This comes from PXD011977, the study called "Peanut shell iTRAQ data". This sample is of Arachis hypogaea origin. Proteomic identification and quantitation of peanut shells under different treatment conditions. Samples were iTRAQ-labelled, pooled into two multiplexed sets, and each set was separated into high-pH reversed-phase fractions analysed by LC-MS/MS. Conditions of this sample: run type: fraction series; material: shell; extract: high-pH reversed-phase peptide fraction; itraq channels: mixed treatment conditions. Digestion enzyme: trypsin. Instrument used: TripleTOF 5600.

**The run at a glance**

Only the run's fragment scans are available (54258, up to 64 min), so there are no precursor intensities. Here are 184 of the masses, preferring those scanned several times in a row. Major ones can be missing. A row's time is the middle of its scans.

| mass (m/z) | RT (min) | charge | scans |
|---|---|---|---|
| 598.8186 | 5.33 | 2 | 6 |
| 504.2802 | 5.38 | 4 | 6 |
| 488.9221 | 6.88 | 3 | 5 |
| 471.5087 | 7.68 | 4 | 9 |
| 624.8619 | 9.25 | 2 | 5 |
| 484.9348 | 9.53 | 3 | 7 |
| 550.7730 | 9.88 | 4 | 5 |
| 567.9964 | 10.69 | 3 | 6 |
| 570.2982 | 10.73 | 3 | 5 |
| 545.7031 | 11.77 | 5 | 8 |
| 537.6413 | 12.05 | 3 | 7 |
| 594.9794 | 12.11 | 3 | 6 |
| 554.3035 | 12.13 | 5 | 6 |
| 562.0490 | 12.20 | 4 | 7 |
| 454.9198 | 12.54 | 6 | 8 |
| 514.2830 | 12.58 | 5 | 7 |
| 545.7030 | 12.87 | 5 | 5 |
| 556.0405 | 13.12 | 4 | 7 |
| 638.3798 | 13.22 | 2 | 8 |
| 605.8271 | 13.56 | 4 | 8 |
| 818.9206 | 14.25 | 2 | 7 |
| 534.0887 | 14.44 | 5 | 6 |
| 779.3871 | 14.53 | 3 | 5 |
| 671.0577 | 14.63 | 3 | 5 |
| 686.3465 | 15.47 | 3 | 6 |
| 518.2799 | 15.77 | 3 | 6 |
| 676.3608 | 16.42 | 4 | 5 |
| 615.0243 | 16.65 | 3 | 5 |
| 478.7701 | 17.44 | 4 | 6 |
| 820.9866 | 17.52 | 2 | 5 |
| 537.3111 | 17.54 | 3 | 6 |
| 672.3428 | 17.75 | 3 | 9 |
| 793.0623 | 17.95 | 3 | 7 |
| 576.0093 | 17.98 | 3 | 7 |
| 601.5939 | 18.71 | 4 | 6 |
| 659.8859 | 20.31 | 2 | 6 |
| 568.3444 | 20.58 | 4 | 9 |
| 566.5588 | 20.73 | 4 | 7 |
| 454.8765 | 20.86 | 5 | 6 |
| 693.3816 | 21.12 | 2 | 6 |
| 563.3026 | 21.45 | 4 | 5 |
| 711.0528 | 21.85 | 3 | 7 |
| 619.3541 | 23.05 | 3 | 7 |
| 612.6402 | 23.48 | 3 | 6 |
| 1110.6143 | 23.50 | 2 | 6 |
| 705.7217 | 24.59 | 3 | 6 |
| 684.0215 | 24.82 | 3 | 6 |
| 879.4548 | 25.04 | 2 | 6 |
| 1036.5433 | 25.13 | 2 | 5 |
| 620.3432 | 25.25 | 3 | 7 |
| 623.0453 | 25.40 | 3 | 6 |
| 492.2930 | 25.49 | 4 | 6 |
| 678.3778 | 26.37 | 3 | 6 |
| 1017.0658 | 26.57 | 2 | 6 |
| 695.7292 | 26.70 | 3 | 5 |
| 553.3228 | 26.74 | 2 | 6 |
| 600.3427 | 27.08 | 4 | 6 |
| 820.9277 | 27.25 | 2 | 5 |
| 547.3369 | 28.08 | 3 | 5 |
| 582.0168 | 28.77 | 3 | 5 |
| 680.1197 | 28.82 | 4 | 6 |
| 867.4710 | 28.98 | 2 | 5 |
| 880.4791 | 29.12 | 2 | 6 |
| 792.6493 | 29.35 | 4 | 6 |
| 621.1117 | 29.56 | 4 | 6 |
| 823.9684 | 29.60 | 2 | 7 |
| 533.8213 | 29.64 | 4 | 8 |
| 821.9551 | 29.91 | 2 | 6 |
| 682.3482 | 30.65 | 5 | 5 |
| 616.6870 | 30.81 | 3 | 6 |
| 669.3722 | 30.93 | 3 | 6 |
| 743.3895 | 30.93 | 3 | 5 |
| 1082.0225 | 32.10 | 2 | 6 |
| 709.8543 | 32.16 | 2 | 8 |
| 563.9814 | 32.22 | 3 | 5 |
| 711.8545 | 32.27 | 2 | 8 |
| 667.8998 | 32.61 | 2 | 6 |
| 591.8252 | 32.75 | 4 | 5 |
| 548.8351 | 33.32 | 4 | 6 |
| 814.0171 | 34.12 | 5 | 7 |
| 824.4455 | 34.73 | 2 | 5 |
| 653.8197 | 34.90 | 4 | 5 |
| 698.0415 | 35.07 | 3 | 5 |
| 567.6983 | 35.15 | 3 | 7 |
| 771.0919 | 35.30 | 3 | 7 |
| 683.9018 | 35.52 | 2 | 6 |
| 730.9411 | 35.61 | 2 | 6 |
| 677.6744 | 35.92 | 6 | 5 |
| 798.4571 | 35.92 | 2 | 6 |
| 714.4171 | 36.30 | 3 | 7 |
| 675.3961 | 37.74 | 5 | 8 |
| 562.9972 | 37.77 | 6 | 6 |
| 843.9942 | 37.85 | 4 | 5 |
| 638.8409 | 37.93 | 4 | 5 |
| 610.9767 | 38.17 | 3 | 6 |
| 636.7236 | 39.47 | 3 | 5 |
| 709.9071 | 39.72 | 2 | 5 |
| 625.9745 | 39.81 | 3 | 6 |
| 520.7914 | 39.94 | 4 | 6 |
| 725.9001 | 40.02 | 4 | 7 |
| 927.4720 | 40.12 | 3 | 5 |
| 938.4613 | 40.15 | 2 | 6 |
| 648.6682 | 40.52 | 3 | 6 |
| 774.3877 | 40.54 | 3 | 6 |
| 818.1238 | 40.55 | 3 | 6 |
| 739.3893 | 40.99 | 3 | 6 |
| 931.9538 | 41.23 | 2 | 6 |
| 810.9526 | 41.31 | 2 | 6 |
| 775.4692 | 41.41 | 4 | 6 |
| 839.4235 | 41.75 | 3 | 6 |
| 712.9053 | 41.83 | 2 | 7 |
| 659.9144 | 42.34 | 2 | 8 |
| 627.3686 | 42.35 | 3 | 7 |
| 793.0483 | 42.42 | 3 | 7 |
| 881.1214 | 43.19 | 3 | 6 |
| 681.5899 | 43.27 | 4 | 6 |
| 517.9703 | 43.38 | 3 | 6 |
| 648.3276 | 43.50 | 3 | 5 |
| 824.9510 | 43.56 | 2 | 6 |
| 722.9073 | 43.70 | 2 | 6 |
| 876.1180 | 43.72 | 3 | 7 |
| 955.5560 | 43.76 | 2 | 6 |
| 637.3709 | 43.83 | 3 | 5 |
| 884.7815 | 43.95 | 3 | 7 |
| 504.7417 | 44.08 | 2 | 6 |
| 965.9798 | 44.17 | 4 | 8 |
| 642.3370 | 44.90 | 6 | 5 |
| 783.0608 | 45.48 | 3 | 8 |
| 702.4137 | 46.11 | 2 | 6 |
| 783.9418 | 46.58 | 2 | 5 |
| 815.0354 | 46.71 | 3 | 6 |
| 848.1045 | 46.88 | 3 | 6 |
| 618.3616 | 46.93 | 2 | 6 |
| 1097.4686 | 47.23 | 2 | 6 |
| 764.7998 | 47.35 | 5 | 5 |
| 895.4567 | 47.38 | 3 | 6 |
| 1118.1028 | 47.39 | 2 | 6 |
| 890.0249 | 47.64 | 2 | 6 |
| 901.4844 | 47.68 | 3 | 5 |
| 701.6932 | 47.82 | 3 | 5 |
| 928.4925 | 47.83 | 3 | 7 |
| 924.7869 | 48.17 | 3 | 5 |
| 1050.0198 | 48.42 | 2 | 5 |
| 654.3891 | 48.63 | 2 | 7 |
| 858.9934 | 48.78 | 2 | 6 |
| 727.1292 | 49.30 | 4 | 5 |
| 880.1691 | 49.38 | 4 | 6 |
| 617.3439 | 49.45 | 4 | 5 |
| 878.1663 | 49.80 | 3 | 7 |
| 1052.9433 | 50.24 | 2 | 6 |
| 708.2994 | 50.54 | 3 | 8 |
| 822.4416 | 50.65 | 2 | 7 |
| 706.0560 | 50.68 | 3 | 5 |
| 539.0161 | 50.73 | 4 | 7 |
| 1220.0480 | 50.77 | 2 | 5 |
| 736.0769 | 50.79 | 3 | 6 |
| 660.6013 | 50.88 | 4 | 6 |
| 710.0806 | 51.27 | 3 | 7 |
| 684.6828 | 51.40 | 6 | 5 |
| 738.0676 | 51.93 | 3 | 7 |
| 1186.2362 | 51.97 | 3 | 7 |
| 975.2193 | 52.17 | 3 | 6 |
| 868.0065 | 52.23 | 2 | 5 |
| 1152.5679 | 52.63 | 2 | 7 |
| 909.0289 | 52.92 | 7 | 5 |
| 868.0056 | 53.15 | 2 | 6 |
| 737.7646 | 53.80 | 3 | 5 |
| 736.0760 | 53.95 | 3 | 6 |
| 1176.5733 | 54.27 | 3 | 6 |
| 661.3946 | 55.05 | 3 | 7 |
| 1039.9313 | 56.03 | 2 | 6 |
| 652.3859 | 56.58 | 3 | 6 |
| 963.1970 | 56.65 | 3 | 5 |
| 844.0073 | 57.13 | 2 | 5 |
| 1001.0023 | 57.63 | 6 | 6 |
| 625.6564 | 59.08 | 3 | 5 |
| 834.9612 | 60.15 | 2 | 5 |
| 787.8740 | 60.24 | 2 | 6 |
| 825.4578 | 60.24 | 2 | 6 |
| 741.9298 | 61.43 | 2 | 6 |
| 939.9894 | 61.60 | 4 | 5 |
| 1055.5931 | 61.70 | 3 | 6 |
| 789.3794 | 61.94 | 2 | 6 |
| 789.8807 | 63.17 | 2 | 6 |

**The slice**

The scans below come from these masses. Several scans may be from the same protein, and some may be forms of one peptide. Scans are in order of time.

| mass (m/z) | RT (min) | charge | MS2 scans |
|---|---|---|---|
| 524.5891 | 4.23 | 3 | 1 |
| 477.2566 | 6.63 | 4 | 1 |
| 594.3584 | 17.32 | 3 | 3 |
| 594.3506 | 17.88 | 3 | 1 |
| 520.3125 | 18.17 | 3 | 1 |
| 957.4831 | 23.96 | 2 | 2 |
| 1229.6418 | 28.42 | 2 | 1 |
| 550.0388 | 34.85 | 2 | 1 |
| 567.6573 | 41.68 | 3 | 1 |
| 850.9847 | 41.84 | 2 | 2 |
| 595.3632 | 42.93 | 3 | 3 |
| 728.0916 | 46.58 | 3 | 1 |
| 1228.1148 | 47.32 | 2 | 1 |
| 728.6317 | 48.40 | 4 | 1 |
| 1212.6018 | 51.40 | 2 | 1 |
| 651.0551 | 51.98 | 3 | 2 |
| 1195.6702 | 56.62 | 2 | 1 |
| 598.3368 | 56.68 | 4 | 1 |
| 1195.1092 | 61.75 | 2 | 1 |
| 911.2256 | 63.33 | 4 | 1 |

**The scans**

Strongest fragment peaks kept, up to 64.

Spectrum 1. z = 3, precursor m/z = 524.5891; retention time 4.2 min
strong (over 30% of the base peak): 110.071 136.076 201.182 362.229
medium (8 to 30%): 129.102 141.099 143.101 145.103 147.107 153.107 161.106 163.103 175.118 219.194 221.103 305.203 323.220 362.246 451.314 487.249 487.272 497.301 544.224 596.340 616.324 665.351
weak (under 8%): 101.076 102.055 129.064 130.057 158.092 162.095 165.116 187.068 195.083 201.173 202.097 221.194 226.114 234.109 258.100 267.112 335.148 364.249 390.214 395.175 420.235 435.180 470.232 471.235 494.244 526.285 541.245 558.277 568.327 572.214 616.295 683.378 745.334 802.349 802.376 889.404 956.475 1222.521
What it could be: {"[iTRAQ8plex]-GYASSGEEPQSR": "near certain, 99%"}
Source protein: Major facilitator superfamily (MFS) profile domain-containing protein (Ahy_B03g068351, A0A445A9K9)
Explained peaks:
| m/z | ion |
|---|---|
| 136.076 | immonium Y |
| 362.229 | b1+ |
| 487.272 | y4+ |
| 497.301 | a2+ |
| 596.340 | b3+ |
| 175.118 | y1+ |
| 665.351 | b4-H2O+ |
| 102.055 | immonium E |
| 158.092 | y1-NH3+ |
| 745.334 | y6+ |
| 683.378 | b4+ |
| 390.214 | y3+ |
| 470.232 | y4-NH3+ |
| 616.295 | y5+ |
| 802.376 | y7+ |
| 889.404 | y8+ |
| 956.475 | b7+ |

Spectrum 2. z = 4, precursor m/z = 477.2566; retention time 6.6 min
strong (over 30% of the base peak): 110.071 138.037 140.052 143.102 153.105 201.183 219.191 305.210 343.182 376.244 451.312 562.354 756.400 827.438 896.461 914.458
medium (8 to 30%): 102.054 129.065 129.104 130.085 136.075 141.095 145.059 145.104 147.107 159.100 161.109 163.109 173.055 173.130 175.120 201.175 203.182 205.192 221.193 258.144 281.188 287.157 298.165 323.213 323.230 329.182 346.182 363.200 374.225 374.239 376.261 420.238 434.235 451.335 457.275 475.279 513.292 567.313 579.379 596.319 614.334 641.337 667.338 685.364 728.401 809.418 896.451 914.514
What it could be: not identified

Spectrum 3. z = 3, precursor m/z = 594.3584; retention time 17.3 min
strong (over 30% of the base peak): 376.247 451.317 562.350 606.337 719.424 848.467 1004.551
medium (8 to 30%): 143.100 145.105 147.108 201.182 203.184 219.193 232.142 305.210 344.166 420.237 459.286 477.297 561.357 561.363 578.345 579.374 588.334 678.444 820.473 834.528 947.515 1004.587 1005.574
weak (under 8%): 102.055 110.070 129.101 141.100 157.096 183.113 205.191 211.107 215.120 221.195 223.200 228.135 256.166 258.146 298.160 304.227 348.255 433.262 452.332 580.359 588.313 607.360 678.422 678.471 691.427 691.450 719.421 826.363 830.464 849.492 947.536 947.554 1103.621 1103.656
What it could be: {"[iTRAQ8plex]-ATEIEVGVVQK[iTRAQ8plex]": "near certain, 99%"}
Source protein: Proteasome subunit alpha type (Ahy_A01g004655, A0A445ANY1)
Explained peaks:
| m/z | ion |
|---|---|
| 606.337 | b3+ |
| 848.467 | b5+ |
| 719.424 | b4+ |
| 1004.551 | b7+ |
| 451.317 | y1+ |
| 376.247 | b1+ |
| 562.350 | y2-NH3+ |
| 579.374 | y2+ |
| 678.444 | y3+ |
| 477.297 | b2+ |
| 459.286 | b2-H2O+ |
| 305.210 | cleaved tag |
| 820.473 | a5+ |
| 834.528 | y5+ |
| 588.334 | b3-H2O+ |
| 578.345 | a3+ |
| 561.363 | y2-H2O+ |
| 129.101 | int(VG-CO) |
| 691.427 | a4+ |
| 102.055 | immonium E |
| 947.536 | b6+ |
| 1103.621 | b8+ |
| 228.135 | int(VQ) |
| 256.166 | int(VGV) |
| 157.096 | int(VG) |
| 348.255 | a1+ |
| 830.464 | b5-H2O+ |

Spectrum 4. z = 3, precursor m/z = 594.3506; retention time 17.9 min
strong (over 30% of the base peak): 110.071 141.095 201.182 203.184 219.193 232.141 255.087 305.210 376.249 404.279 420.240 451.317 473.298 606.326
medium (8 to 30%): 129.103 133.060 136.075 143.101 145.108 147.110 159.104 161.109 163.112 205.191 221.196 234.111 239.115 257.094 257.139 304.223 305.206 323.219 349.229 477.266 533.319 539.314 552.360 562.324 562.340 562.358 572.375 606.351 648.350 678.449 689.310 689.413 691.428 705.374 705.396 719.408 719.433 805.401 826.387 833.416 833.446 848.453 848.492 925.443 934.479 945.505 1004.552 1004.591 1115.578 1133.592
The same precursor as scan 3. Shared peaks include scan 3's b1+, b3+, b4+, b5+, b7+, y1+ and y3+.
What it could be: {"[iTRAQ8plex]-ATEIEVGVVQK[iTRAQ8plex]": "very likely, 90%"}
Source protein: Proteasome subunit alpha type (Ahy_A01g004655, A0A445ANY1)
Explained peaks:
| m/z | ion |
|---|---|
| 451.317 | y1+ |
| 376.249 | b1+ |
| 305.210 | cleaved tag |
| 848.453 | b5+ |
| 1004.552 | b7+ |
| 606.351 | b3+ |
| 562.358 | y2-NH3+ |
| 719.433 | b4+ |
| 678.449 | y3+ |
| 691.428 | a4+ |

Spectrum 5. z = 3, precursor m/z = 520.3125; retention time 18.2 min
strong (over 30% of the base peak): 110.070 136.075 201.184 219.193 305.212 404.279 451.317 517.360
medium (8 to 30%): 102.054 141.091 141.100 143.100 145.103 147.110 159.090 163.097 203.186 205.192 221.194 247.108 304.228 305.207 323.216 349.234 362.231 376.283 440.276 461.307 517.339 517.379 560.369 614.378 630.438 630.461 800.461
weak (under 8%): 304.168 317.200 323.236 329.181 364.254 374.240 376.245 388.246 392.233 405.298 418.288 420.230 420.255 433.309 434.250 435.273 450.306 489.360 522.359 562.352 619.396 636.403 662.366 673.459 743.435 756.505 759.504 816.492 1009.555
What it could be: {"[iTRAQ8plex]-VILEGEYK[iTRAQ8plex]": "near certain, 99%"}
Source protein: Synaptotagmin (Ahy_A01g001268, A0A445EMS9)
Explained peaks:
| m/z | ion |
|---|---|
| 404.279 | b1+ |
| 451.317 | y1+ |
| 136.075 | immonium Y |
| 517.360 | b2+ |
| 305.212 | cleaved tag |
| 614.378 | y2+ |
| 376.283 | a1+ |
| 800.461 | y4+ |
| 630.438 | b3+ |
| 102.054 | immonium E |
| 759.504 | b4+ |
| 743.435 | y3+ |
| 433.309 | y1-H2O+ |

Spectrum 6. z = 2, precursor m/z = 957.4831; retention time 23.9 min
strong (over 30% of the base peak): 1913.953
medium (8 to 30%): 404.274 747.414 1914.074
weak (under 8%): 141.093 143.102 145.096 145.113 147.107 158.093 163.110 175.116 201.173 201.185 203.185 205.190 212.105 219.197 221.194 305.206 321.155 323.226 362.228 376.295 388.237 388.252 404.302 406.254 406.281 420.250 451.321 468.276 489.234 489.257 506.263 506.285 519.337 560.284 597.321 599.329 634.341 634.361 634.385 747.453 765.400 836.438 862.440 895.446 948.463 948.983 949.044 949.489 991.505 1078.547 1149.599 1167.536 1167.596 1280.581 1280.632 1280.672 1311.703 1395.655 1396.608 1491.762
What it could be: {"[iTRAQ8plex]-TLDMASEDLGAPAYR": "near certain, 99%"}
Source protein: serine--tRNA ligase (Ahy_A08g038462, A0A445BTJ0)
Explained peaks:
| m/z | ion |
|---|---|
| 747.414 | y7+ |
| 634.361 | b3+ |
| 1280.581 | y12+ |
| 406.254 | b1+ |
| 305.206 | cleaved tag |
| 1167.536 | b8+ |
| 1280.632 | b9+ |
| 765.400 | b4+ |
| 489.234 | y4-NH3+ |
| 175.116 | y1+ |
| 836.438 | b5+ |
| 862.440 | y8+ |
| 519.337 | b2+ |
| 948.463 | p-H2O++ |
| 506.263 | y4+ |
| 321.155 | y2-NH3+ |
| 560.284 | y5-NH3+ |
| 158.093 | y1-NH3+ |

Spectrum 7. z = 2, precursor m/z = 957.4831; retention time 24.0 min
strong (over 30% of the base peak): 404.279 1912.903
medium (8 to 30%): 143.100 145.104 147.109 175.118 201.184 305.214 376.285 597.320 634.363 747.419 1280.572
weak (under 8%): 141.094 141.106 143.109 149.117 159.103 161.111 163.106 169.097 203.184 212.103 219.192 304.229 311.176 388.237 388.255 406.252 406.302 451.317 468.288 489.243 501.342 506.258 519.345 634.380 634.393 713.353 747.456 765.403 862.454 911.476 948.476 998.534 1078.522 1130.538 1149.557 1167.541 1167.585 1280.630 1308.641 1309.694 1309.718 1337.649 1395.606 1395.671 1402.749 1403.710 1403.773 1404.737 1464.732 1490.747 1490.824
The same precursor as scan 6 and at about the same time. Recurring here: that scan's b3+, b4+, b8+, b9+, y1+, y7+, y8+ and y12+.
What it could be: {"[iTRAQ8plex]-TLDMASEDLGAPAYR": "near certain, 99%"}
Source protein: serine--tRNA ligase (Ahy_A08g038462, A0A445BTJ0)
Explained peaks:
| m/z | ion |
|---|---|
| 747.419 | y7+ |
| 1280.572 | y12+ |
| 175.118 | y1+ |
| 634.363 | b3+ |
| 948.476 | p-H2O++ |
| 1149.557 | y11+ |
| 406.252 | b1+ |
| 489.243 | y4-NH3+ |
| 1078.522 | y10+ |
| 1280.630 | b9+ |
| 1395.606 | y13+ |
| 1167.541 | b8+ |
| 765.403 | b4+ |
| 519.345 | b2+ |
| 1337.649 | b10+ |
| 862.454 | y8+ |
| 501.342 | b2-H2O+ |

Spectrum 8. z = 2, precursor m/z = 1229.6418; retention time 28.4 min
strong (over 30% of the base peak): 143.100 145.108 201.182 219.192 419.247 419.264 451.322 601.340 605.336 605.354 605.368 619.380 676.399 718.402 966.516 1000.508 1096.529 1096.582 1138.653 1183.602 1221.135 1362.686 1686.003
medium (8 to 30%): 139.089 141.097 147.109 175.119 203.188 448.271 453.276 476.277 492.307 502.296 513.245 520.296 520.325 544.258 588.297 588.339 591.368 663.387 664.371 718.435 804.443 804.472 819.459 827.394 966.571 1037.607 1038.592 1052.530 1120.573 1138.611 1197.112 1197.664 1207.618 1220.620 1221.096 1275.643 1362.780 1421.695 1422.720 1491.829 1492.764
What it could be: {"[iTRAQ8plex]-NTVGQYESHTAFTLPGLYR": "near certain, 99%"}
Source protein: Sucrose synthase (Ahy_B06g080596, A0A444YIE4)
Explained peaks:
| m/z | ion |
|---|---|
| 605.336 | y5+ |
| 1221.135 | p-NH3++ |
| 619.380 | b3+ |
| 676.399 | b4+ |
| 1183.602 | b8+ |
| 718.435 | y6+ |
| 520.296 | b2+ |
| 1220.620 | p-H2O++ |
| 502.296 | b2-H2O+ |
| 1052.530 | b17-NH3++ |
| 175.119 | y1+ |
| 1138.611 | y10+ |
| 819.459 | y7+ |
| 492.307 | a2+ |
| 591.368 | a3+ |
| 1421.695 | b10+ |
| 804.443 | b5+ |

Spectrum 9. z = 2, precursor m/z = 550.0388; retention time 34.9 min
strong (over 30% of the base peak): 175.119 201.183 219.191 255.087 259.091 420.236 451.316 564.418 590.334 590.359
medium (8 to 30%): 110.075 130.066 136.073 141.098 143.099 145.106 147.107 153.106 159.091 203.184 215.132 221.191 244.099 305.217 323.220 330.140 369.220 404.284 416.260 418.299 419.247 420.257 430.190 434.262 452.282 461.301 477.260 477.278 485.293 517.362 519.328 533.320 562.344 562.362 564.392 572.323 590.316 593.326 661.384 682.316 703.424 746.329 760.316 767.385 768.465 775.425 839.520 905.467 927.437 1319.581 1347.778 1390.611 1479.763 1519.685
What it could be: no peptide assigned

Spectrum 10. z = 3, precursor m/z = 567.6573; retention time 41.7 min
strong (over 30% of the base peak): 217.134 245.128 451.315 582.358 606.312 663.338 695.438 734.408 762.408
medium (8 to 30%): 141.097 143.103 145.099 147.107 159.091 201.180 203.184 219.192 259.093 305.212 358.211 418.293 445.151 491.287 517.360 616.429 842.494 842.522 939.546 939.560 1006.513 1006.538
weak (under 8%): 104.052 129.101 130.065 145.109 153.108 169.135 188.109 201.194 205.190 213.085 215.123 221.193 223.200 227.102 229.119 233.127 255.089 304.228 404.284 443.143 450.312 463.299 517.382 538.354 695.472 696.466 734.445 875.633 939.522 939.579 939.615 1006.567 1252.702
What it could be: {"[iTRAQ8plex]-WDGVPFLMK[iTRAQ8plex]": "near certain, 99%"}
Source protein: Glucose-6-phosphate 1-dehydrogenase (Ahy_A09g046388, A0A445BPS8)
Explained peaks:
| m/z | ion |
|---|---|
| 663.338 | b3+ |
| 762.408 | b4+ |
| 582.358 | y2+ |
| 451.315 | y1+ |
| 217.134 | int(PF-CO) |
| 734.408 | a4+ |
| 245.128 | int(PF) |
| 695.438 | y3+ |
| 606.312 | b2+ |
| 305.212 | cleaved tag |
| 358.211 | int(PFL) |
| 939.560 | y5+ |
| 491.287 | b1+ |
| 159.091 | immonium W |
| 1006.538 | b6+ |
| 842.522 | y4+ |
| 104.052 | immonium M |
| 463.299 | a1+ |

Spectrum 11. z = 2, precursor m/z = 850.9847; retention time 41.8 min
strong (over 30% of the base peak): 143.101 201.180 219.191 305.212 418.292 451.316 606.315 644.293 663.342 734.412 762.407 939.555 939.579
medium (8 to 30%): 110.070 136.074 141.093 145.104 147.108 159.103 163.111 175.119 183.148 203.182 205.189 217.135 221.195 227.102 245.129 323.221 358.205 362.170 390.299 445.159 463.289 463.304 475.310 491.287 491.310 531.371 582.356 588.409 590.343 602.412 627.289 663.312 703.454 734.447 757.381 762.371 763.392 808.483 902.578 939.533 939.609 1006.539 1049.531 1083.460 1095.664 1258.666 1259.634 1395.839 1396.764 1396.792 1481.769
Same neutral mass as scan 10, at another charge and at about the same time. Shared peaks include scan 10's b1+, b2+, b3+, b4+, b6+, y1+, y2+ and y5+.
What it could be: {"[iTRAQ8plex]-WDGVPFLMK[iTRAQ8plex]": "near certain, 99%"}
Source protein: Glucose-6-phosphate 1-dehydrogenase (Ahy_A09g046388, A0A445BPS8)
Explained peaks:
| m/z | ion |
|---|---|
| 762.407 | b4+ |
| 663.342 | b3+ |
| 606.315 | b2+ |
| 451.316 | y1+ |
| 734.412 | a4+ |
| 939.555 | y5+ |
| 305.212 | cleaved tag |
| 491.287 | b1+ |
| 1095.664 | y7+ |
| 582.356 | y2+ |
| 463.304 | a1+ |
| 1006.539 | b6+ |

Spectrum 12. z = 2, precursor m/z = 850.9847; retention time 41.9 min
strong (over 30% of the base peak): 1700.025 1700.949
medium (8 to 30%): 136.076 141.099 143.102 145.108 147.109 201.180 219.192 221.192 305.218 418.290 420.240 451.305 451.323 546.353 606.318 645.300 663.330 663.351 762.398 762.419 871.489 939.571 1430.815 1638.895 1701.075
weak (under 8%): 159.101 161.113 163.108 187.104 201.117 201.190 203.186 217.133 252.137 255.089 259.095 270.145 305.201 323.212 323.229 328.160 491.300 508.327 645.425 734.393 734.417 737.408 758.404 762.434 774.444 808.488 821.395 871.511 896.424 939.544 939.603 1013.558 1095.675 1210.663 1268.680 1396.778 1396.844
The same precursor as scan 11 and at about the same time. Recurring here: scan 11's b2+, b3+, b4+, y1+, y5+ and y7+.
What it could be: {"[iTRAQ8plex]-WDGVPFLMK[iTRAQ8plex]": "very likely, 90%"}
Source protein: Glucose-6-phosphate 1-dehydrogenase (Ahy_A09g046388, A0A445BPS8)
Explained peaks:
| m/z | ion |
|---|---|
| 451.323 | y1+ |
| 939.571 | y5+ |
| 663.330 | b3+ |
| 606.318 | b2+ |
| 305.218 | cleaved tag |
| 762.419 | b4+ |
| 734.417 | a4+ |
| 491.300 | b1+ |
| 1210.663 | y8+ |
| 1095.675 | y7+ |

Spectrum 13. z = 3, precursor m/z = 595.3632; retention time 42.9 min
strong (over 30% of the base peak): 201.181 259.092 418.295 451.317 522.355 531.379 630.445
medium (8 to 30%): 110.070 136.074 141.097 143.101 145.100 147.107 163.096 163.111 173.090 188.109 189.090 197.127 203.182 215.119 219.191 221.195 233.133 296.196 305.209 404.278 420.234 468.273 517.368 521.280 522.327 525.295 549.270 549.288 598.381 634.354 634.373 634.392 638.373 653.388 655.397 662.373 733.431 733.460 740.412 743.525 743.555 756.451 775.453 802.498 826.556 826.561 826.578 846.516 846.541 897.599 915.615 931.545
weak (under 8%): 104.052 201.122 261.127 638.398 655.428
What it could be: {"[iTRAQ8plex]-LLVLTAESMAK[iTRAQ8plex]": "near certain, 99%"}
Source protein: Tubulin--tyrosine ligase-like protein 12 SET-like domain-containing protein (Ahy_A03g013834, A0A445DWA4)
Explained peaks:
| m/z | ion |
|---|---|
| 451.317 | y1+ |
| 630.445 | b3+ |
| 531.379 | b2+ |
| 418.295 | b1+ |
| 522.355 | y2+ |
| 305.209 | cleaved tag |
| 743.525 | b4+ |
| 521.280 | y7++ |
| 653.388 | y3+ |
| 897.599 | b6-H2O+ |
| 915.615 | b6+ |
| 104.052 | immonium M |

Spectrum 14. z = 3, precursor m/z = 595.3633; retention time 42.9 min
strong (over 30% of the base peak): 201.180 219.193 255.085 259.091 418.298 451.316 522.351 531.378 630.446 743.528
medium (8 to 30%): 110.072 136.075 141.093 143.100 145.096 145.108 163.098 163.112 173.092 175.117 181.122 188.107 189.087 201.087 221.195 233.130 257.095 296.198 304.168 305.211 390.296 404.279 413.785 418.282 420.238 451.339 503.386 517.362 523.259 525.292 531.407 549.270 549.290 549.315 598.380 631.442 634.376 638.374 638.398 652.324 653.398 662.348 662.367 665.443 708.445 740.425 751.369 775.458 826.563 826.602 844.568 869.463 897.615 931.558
Same precursor as scan 13 and at about the same time. Recurring here: that scan's b1+, b2+, b3+, b4+, y1+, y2+ and y3+.
What it could be: {"[iTRAQ8plex]-LLVLTAESMAK[iTRAQ8plex]": "near certain, 99%"}
Source protein: Tubulin--tyrosine ligase-like protein 12 SET-like domain-containing protein (Ahy_A03g013834, A0A445DWA4)
Explained peaks:
| m/z | ion |
|---|---|
| 531.378 | b2+ |
| 630.446 | b3+ |
| 451.316 | y1+ |
| 522.351 | y2+ |
| 418.298 | b1+ |
| 743.528 | b4+ |
| 305.211 | cleaved tag |
| 844.568 | b5+ |
| 653.398 | y3+ |
| 740.425 | y4+ |
| 826.563 | b5-H2O+ |
| 897.615 | b6-H2O+ |
| 869.463 | y5+ |
| 503.386 | a2+ |
| 390.296 | a1+ |

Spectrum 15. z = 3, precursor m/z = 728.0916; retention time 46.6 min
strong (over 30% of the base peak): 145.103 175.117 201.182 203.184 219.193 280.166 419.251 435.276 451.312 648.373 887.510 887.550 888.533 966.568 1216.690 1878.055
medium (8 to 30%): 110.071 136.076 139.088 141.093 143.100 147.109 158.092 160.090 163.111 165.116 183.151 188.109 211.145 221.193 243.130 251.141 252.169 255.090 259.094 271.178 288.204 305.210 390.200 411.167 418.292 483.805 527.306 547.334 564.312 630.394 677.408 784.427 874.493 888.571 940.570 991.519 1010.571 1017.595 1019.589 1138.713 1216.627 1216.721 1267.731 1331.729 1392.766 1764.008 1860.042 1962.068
What it could be: {"[iTRAQ8plex]-NK[iTRAQ8plex]DSLEPLLEFLR": "near certain, 99%"}
Source protein: Sucrose synthase (Ahy_B06g080596, A0A444YIE4)
Explained peaks:
| m/z | ion |
|---|---|
| 887.550 | y7+ |
| 175.117 | y1+ |
| 966.568 | b3+ |
| 1878.055 | b11-NH3+ |
| 419.251 | b1+ |
| 435.276 | y3+ |
| 648.373 | b6++ |
| 1216.690 | y10+ |
| 305.210 | cleaved tag |
| 677.408 | y5+ |
| 1331.729 | y11+ |
| 527.306 | b4++ |
| 1764.008 | y12+ |
| 158.092 | y1-NH3+ |
| 564.312 | y4+ |
| 390.200 | int(LEF) |
| 874.493 | b10++ |
| 288.204 | y2+ |
| 271.178 | y2-NH3+ |

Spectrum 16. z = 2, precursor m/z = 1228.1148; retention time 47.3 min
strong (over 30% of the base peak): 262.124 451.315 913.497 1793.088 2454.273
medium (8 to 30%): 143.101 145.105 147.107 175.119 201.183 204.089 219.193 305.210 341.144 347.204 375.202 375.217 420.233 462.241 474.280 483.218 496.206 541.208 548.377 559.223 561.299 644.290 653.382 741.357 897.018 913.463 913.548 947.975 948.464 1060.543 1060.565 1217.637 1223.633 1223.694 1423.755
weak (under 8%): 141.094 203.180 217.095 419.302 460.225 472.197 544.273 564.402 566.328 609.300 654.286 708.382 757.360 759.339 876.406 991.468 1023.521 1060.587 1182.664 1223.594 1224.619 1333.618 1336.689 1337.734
What it could be: {"FNIVSPGADMSIYFPYSDK[iTRAQ8plex]": "near certain, 99%"}
Source protein: Sucrose synthase (Ahy_B06g080596, A0A444YIE4)
Explained peaks:
| m/z | ion |
|---|---|
| 913.497 | y5+ |
| 262.124 | b2+ |
| 451.315 | y1+ |
| 1060.565 | y6+ |
| 1223.633 | y7+ |
| 375.202 | b3+ |
| 1423.755 | y9+ |
| 947.975 | y14++ |
| 653.382 | y3+ |
| 561.299 | b5+ |
| 474.280 | b4+ |
| 347.204 | a3+ |
| 559.223 | int(PGADMS) |
| 1336.689 | y8+ |
| 544.273 | b5-NH3+ |
| 991.468 | y15++ |

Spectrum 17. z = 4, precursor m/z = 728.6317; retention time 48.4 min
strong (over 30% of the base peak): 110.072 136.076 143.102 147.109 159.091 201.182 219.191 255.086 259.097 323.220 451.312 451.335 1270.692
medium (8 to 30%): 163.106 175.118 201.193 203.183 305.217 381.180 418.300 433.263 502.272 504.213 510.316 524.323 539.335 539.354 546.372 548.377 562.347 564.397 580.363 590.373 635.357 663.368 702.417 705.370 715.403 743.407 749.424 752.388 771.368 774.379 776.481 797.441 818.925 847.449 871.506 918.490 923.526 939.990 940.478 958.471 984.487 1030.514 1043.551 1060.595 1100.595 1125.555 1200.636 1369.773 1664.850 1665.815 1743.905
What it could be: {"[iTRAQ8plex]-LTAWFHTPENYFVQEYEK[iTRAQ8plex] at M+1": "toss-up, 55%", "none of these": "toss-up, 45%"}
Source protein: Tubulin--tyrosine ligase-like protein 12 SET-like domain-containing protein (Ahy_A03g013834, A0A445DWA4), if the peptide is right
Explained peaks:
| m/z | ion |
|---|---|
| 136.076 | immonium Y |
| 451.312 | y1+ |
| 159.091 | immonium W |
| 110.072 | immonium H |
| 580.363 | y2+ |
| 923.526 | b5+ |
| 590.373 | b3+ |
| 1664.850 | b11+ |
| 418.300 | b1+ |
| 1060.595 | b6+ |
| 504.213 | int(PENY) |
| 562.347 | y2-H2O+ |
| 774.379 | y15+++ |
| 705.370 | y8++ |

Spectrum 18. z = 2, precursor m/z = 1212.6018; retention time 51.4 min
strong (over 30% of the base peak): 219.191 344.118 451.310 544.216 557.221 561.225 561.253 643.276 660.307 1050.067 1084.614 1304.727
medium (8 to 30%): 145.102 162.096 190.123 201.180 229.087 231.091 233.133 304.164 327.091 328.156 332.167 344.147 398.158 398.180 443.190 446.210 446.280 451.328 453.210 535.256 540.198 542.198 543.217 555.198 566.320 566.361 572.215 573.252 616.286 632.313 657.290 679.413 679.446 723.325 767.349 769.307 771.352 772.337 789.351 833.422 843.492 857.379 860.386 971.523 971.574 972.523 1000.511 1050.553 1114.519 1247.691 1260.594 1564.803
What it could be: unknown

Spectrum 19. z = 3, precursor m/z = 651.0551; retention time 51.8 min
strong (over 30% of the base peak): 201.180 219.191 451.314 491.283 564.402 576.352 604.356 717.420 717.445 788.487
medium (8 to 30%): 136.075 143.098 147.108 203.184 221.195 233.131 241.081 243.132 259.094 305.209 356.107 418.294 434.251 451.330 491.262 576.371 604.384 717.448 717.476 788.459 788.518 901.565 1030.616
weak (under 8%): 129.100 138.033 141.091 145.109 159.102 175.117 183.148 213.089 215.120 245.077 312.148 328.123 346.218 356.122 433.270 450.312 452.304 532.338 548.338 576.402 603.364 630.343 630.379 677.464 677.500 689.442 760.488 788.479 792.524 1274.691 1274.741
What it could be: {"[iTRAQ8plex]-EGLIALEEDLLK[iTRAQ8plex]": "near certain, 99%"}
Source protein: serine--tRNA ligase (Ahy_A08g038462, A0A445BTJ0)
Explained peaks:
| m/z | ion |
|---|---|
| 604.356 | b3+ |
| 451.314 | y1+ |
| 564.402 | y2+ |
| 717.445 | b4+ |
| 491.283 | b2+ |
| 434.251 | b1+ |
| 576.371 | a3+ |
| 901.565 | b6+ |
| 1030.616 | b7+ |
| 677.500 | y3+ |
| 788.479 | b5+ |
| 792.524 | y4+ |
| 1274.691 | b9+ |
| 760.488 | a5+ |

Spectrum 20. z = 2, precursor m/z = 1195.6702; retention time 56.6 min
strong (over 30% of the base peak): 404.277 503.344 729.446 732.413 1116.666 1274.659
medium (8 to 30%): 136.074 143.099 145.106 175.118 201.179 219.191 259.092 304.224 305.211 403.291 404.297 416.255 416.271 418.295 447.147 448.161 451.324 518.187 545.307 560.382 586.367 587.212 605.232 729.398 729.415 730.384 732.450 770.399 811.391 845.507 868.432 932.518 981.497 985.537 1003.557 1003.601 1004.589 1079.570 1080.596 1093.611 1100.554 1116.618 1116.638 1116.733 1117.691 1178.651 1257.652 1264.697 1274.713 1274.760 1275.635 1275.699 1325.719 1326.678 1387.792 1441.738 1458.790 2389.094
What it could be: {"[iTRAQ8plex]-VVGGDISAIPGLYDAIEGAIR": "near certain, 99%"}
Source protein: Synaptotagmin (Ahy_A01g001268, A0A445EMS9)
Explained peaks:
| m/z | ion |
|---|---|
| 1274.659 | y12+ |
| 404.277 | b1+ |
| 1116.666 | b9+ |
| 732.413 | b5+ |
| 503.344 | b2+ |
| 845.507 | b6+ |
| 305.211 | cleaved tag |
| 729.415 | y7+ |
| 136.074 | immonium Y |
| 1003.557 | b8+ |
| 932.518 | b7+ |
| 416.255 | y4+ |
| 175.118 | y1+ |
| 985.537 | b8-H2O+ |
| 560.382 | b3+ |
| 1458.790 | y14+ |
| 1441.738 | y14-NH3+ |
| 1257.652 | y12-NH3+ |
| 545.307 | y5+ |

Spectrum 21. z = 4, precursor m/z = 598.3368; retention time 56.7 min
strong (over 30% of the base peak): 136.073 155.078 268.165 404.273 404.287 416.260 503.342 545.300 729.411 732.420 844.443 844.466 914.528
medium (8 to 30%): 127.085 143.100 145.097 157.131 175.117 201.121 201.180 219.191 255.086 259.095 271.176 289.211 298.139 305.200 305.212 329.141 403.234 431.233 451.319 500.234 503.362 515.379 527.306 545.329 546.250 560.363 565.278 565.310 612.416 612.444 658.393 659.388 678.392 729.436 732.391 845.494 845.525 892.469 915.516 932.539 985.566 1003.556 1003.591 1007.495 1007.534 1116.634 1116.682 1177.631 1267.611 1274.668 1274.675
Same neutral mass as scan 20, in a different charge state and at about the same time. Shared peaks include that scan's b5+, b6+, b7+, b8+, y1+, y4+, y5+ and y12+.
What it could be: {"[iTRAQ8plex]-VVGGDISAIPGLYDAIEGAIR": "near certain, 99%"}
Source protein: Synaptotagmin (Ahy_A01g001268, A0A445EMS9)
Explained peaks:
| m/z | ion |
|---|---|
| 732.420 | b5+ |
| 416.260 | y4+ |
| 545.300 | y5+ |
| 404.287 | b1+ |
| 268.165 | int(IPG) |
| 503.342 | b2+ |
| 136.073 | immonium Y |
| 844.443 | y8+ |
| 914.528 | b7-H2O+ |
| 1274.675 | y12+ |
| 175.117 | y1+ |
| 729.436 | y7+ |
| 1003.556 | b8+ |
| 1007.534 | y9+ |
| 985.566 | b8-H2O+ |
| 1177.631 | y11+ |
| 845.494 | b6+ |
| 305.212 | cleaved tag |
| 658.393 | y6+ |
| 560.363 | b3+ |
| 201.121 | int(IS) |
| 932.539 | b7+ |
| 271.176 | y2-NH3+ |

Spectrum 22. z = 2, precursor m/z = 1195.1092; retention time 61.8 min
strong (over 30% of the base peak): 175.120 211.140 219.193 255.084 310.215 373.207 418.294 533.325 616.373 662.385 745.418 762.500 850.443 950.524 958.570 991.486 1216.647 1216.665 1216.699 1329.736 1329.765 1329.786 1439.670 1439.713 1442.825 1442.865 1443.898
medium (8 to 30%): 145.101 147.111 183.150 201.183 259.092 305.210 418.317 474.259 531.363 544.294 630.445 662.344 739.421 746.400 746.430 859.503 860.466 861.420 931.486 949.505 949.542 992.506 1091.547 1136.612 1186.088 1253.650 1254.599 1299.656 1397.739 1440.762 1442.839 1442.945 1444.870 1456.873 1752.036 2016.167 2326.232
What it could be: {"[iTRAQ8plex]-LDETSVWYVMDELGSALR at M+1": "very likely, 90%"}
Source protein: Tubulin--tyrosine ligase-like protein 12 SET-like domain-containing protein (Ahy_A03g013834, A0A445DWA4)
Explained peaks:
| m/z | ion |
|---|---|
| 533.325 | b2+ |
| 418.294 | b1+ |
| 745.418 | y7+ |
| 850.443 | b5+ |
| 1439.713 | y12+ |
| 175.120 | y1+ |
| 616.373 | y6+ |
| 991.486 | y9+ |
| 1186.088 | p-NH3++ |
| 305.210 | cleaved tag |
| 1397.739 | b9+ |
| 931.486 | b6-H2O+ |
| 949.505 | b6+ |

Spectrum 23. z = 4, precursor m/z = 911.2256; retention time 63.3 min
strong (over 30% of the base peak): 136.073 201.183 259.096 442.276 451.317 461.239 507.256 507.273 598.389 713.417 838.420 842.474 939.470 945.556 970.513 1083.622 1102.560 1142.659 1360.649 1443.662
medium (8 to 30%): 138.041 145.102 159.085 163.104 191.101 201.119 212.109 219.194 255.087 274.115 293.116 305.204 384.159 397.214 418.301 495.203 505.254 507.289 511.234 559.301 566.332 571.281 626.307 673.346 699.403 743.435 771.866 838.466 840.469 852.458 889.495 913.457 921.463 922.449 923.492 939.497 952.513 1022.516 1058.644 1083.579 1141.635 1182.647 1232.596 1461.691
What it could be: {"[iTRAQ8plex]-SDPSFTYEETVQTAISALQSVLQEDFK[iTRAQ8plex]": "very likely, 90%"}
Source protein: Proteasome subunit alpha type (Ahy_A01g004655, A0A445ANY1)
Explained peaks:
| m/z | ion |
|---|---|
| 451.317 | y1+ |
| 507.273 | b2+ |
| 713.417 | y3+ |
| 598.389 | y2+ |
| 970.513 | y5+ |
| 838.420 | b5+ |
| 1443.662 | b10-H2O+ |
| 939.470 | b6+ |
| 1083.579 | y6+ |
| 673.346 | b4-H2O+ |
| 921.463 | b6-H2O+ |
| 1141.635 | y18++ |
| 952.513 | y5-H2O+ |
| 1461.691 | b10+ |
| 1182.647 | y7+ |

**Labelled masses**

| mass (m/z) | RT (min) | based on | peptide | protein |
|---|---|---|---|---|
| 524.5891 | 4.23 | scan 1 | [iTRAQ8plex]-GYASSGEEPQSR | Major facilitator superfamily (MFS) profile domain-containing protein (A0A445A9K9) |
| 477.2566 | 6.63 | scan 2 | unknown | - |
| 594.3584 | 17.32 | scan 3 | [iTRAQ8plex]-ATEIEVGVVQK[iTRAQ8plex] | Proteasome subunit alpha type (A0A445ANY1) |
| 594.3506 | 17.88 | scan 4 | [iTRAQ8plex]-ATEIEVGVVQK[iTRAQ8plex] | Proteasome subunit alpha type (A0A445ANY1) |
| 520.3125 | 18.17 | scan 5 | [iTRAQ8plex]-VILEGEYK[iTRAQ8plex] | Synaptotagmin (A0A445EMS9) |
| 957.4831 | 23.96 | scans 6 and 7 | [iTRAQ8plex]-TLDMASEDLGAPAYR | serine--tRNA ligase (A0A445BTJ0) |
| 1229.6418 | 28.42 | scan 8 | [iTRAQ8plex]-NTVGQYESHTAFTLPGLYR | Sucrose synthase (A0A444YIE4) |
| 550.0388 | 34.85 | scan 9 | unknown | - |
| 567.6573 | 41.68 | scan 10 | [iTRAQ8plex]-WDGVPFLMK[iTRAQ8plex] | Glucose-6-phosphate 1-dehydrogenase (A0A445BPS8) |
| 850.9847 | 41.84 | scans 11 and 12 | [iTRAQ8plex]-WDGVPFLMK[iTRAQ8plex] | Glucose-6-phosphate 1-dehydrogenase (A0A445BPS8) |
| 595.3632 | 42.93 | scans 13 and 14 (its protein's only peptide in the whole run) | [iTRAQ8plex]-LLVLTAESMAK[iTRAQ8plex] | Tubulin--tyrosine ligase-like protein 12 SET-like domain-containing protein (A0A445DWA4) (rests on one peptide) |
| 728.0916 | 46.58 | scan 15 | [iTRAQ8plex]-NK[iTRAQ8plex]DSLEPLLEFLR | Sucrose synthase (A0A444YIE4) |
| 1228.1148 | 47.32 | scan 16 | FNIVSPGADMSIYFPYSDK[iTRAQ8plex] | Sucrose synthase (A0A444YIE4) |
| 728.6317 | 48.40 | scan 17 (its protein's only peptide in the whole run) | [iTRAQ8plex]-LTAWFHTPENYFVQEYEK[iTRAQ8plex] at M+1 (uncertain) | Tubulin--tyrosine ligase-like protein 12 SET-like domain-containing protein (A0A445DWA4), if the peptide is right (rests on one peptide) |
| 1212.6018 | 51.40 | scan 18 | unknown | - |
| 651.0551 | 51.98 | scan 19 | [iTRAQ8plex]-EGLIALEEDLLK[iTRAQ8plex] | serine--tRNA ligase (A0A445BTJ0) |
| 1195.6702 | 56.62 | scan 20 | [iTRAQ8plex]-VVGGDISAIPGLYDAIEGAIR | Synaptotagmin (A0A445EMS9) |
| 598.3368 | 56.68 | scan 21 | [iTRAQ8plex]-VVGGDISAIPGLYDAIEGAIR | Synaptotagmin (A0A445EMS9) |
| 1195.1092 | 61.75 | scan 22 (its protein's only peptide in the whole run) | [iTRAQ8plex]-LDETSVWYVMDELGSALR at M+1 | Tubulin--tyrosine ligase-like protein 12 SET-like domain-containing protein (A0A445DWA4) (rests on one peptide) |
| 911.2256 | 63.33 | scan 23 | [iTRAQ8plex]-SDPSFTYEETVQTAISALQSVLQEDFK[iTRAQ8plex] | Proteasome subunit alpha type (A0A445ANY1) |

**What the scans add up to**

- Scans 3, 4 and 23: 2 peptides of Proteasome subunit alpha type (Ahy_A01g004655, A0A445ANY1). These scans cover residues 185-222 of its 246 residues.
- Scans 5, 20 and 21: 2 peptides of Synaptotagmin (Ahy_A01g001268, A0A445EMS9). These scans cover residues 218-238 and 538-545 of its 573 residues.
- Scans 6, 7 and 19: 2 peptides of serine--tRNA ligase (Ahy_A08g038462, A0A445BTJ0). These scans cover residues 146-157 and 395-409 of its 515 residues.
- Scans 8, 15 and 16: 3 peptides of Sucrose synthase (Ahy_B06g080596, A0A444YIE4). These scans cover residues 174-186, 492-510 and 522-540 of its 813 residues.
- Scans 13, 14 and 22: 2 peptides of Tubulin--tyrosine ligase-like protein 12 SET-like domain-containing protein (Ahy_A03g013834, A0A445DWA4). These scans cover residues 67-77 and 431-448 of its 887 residues. Scan 17 may belong here too.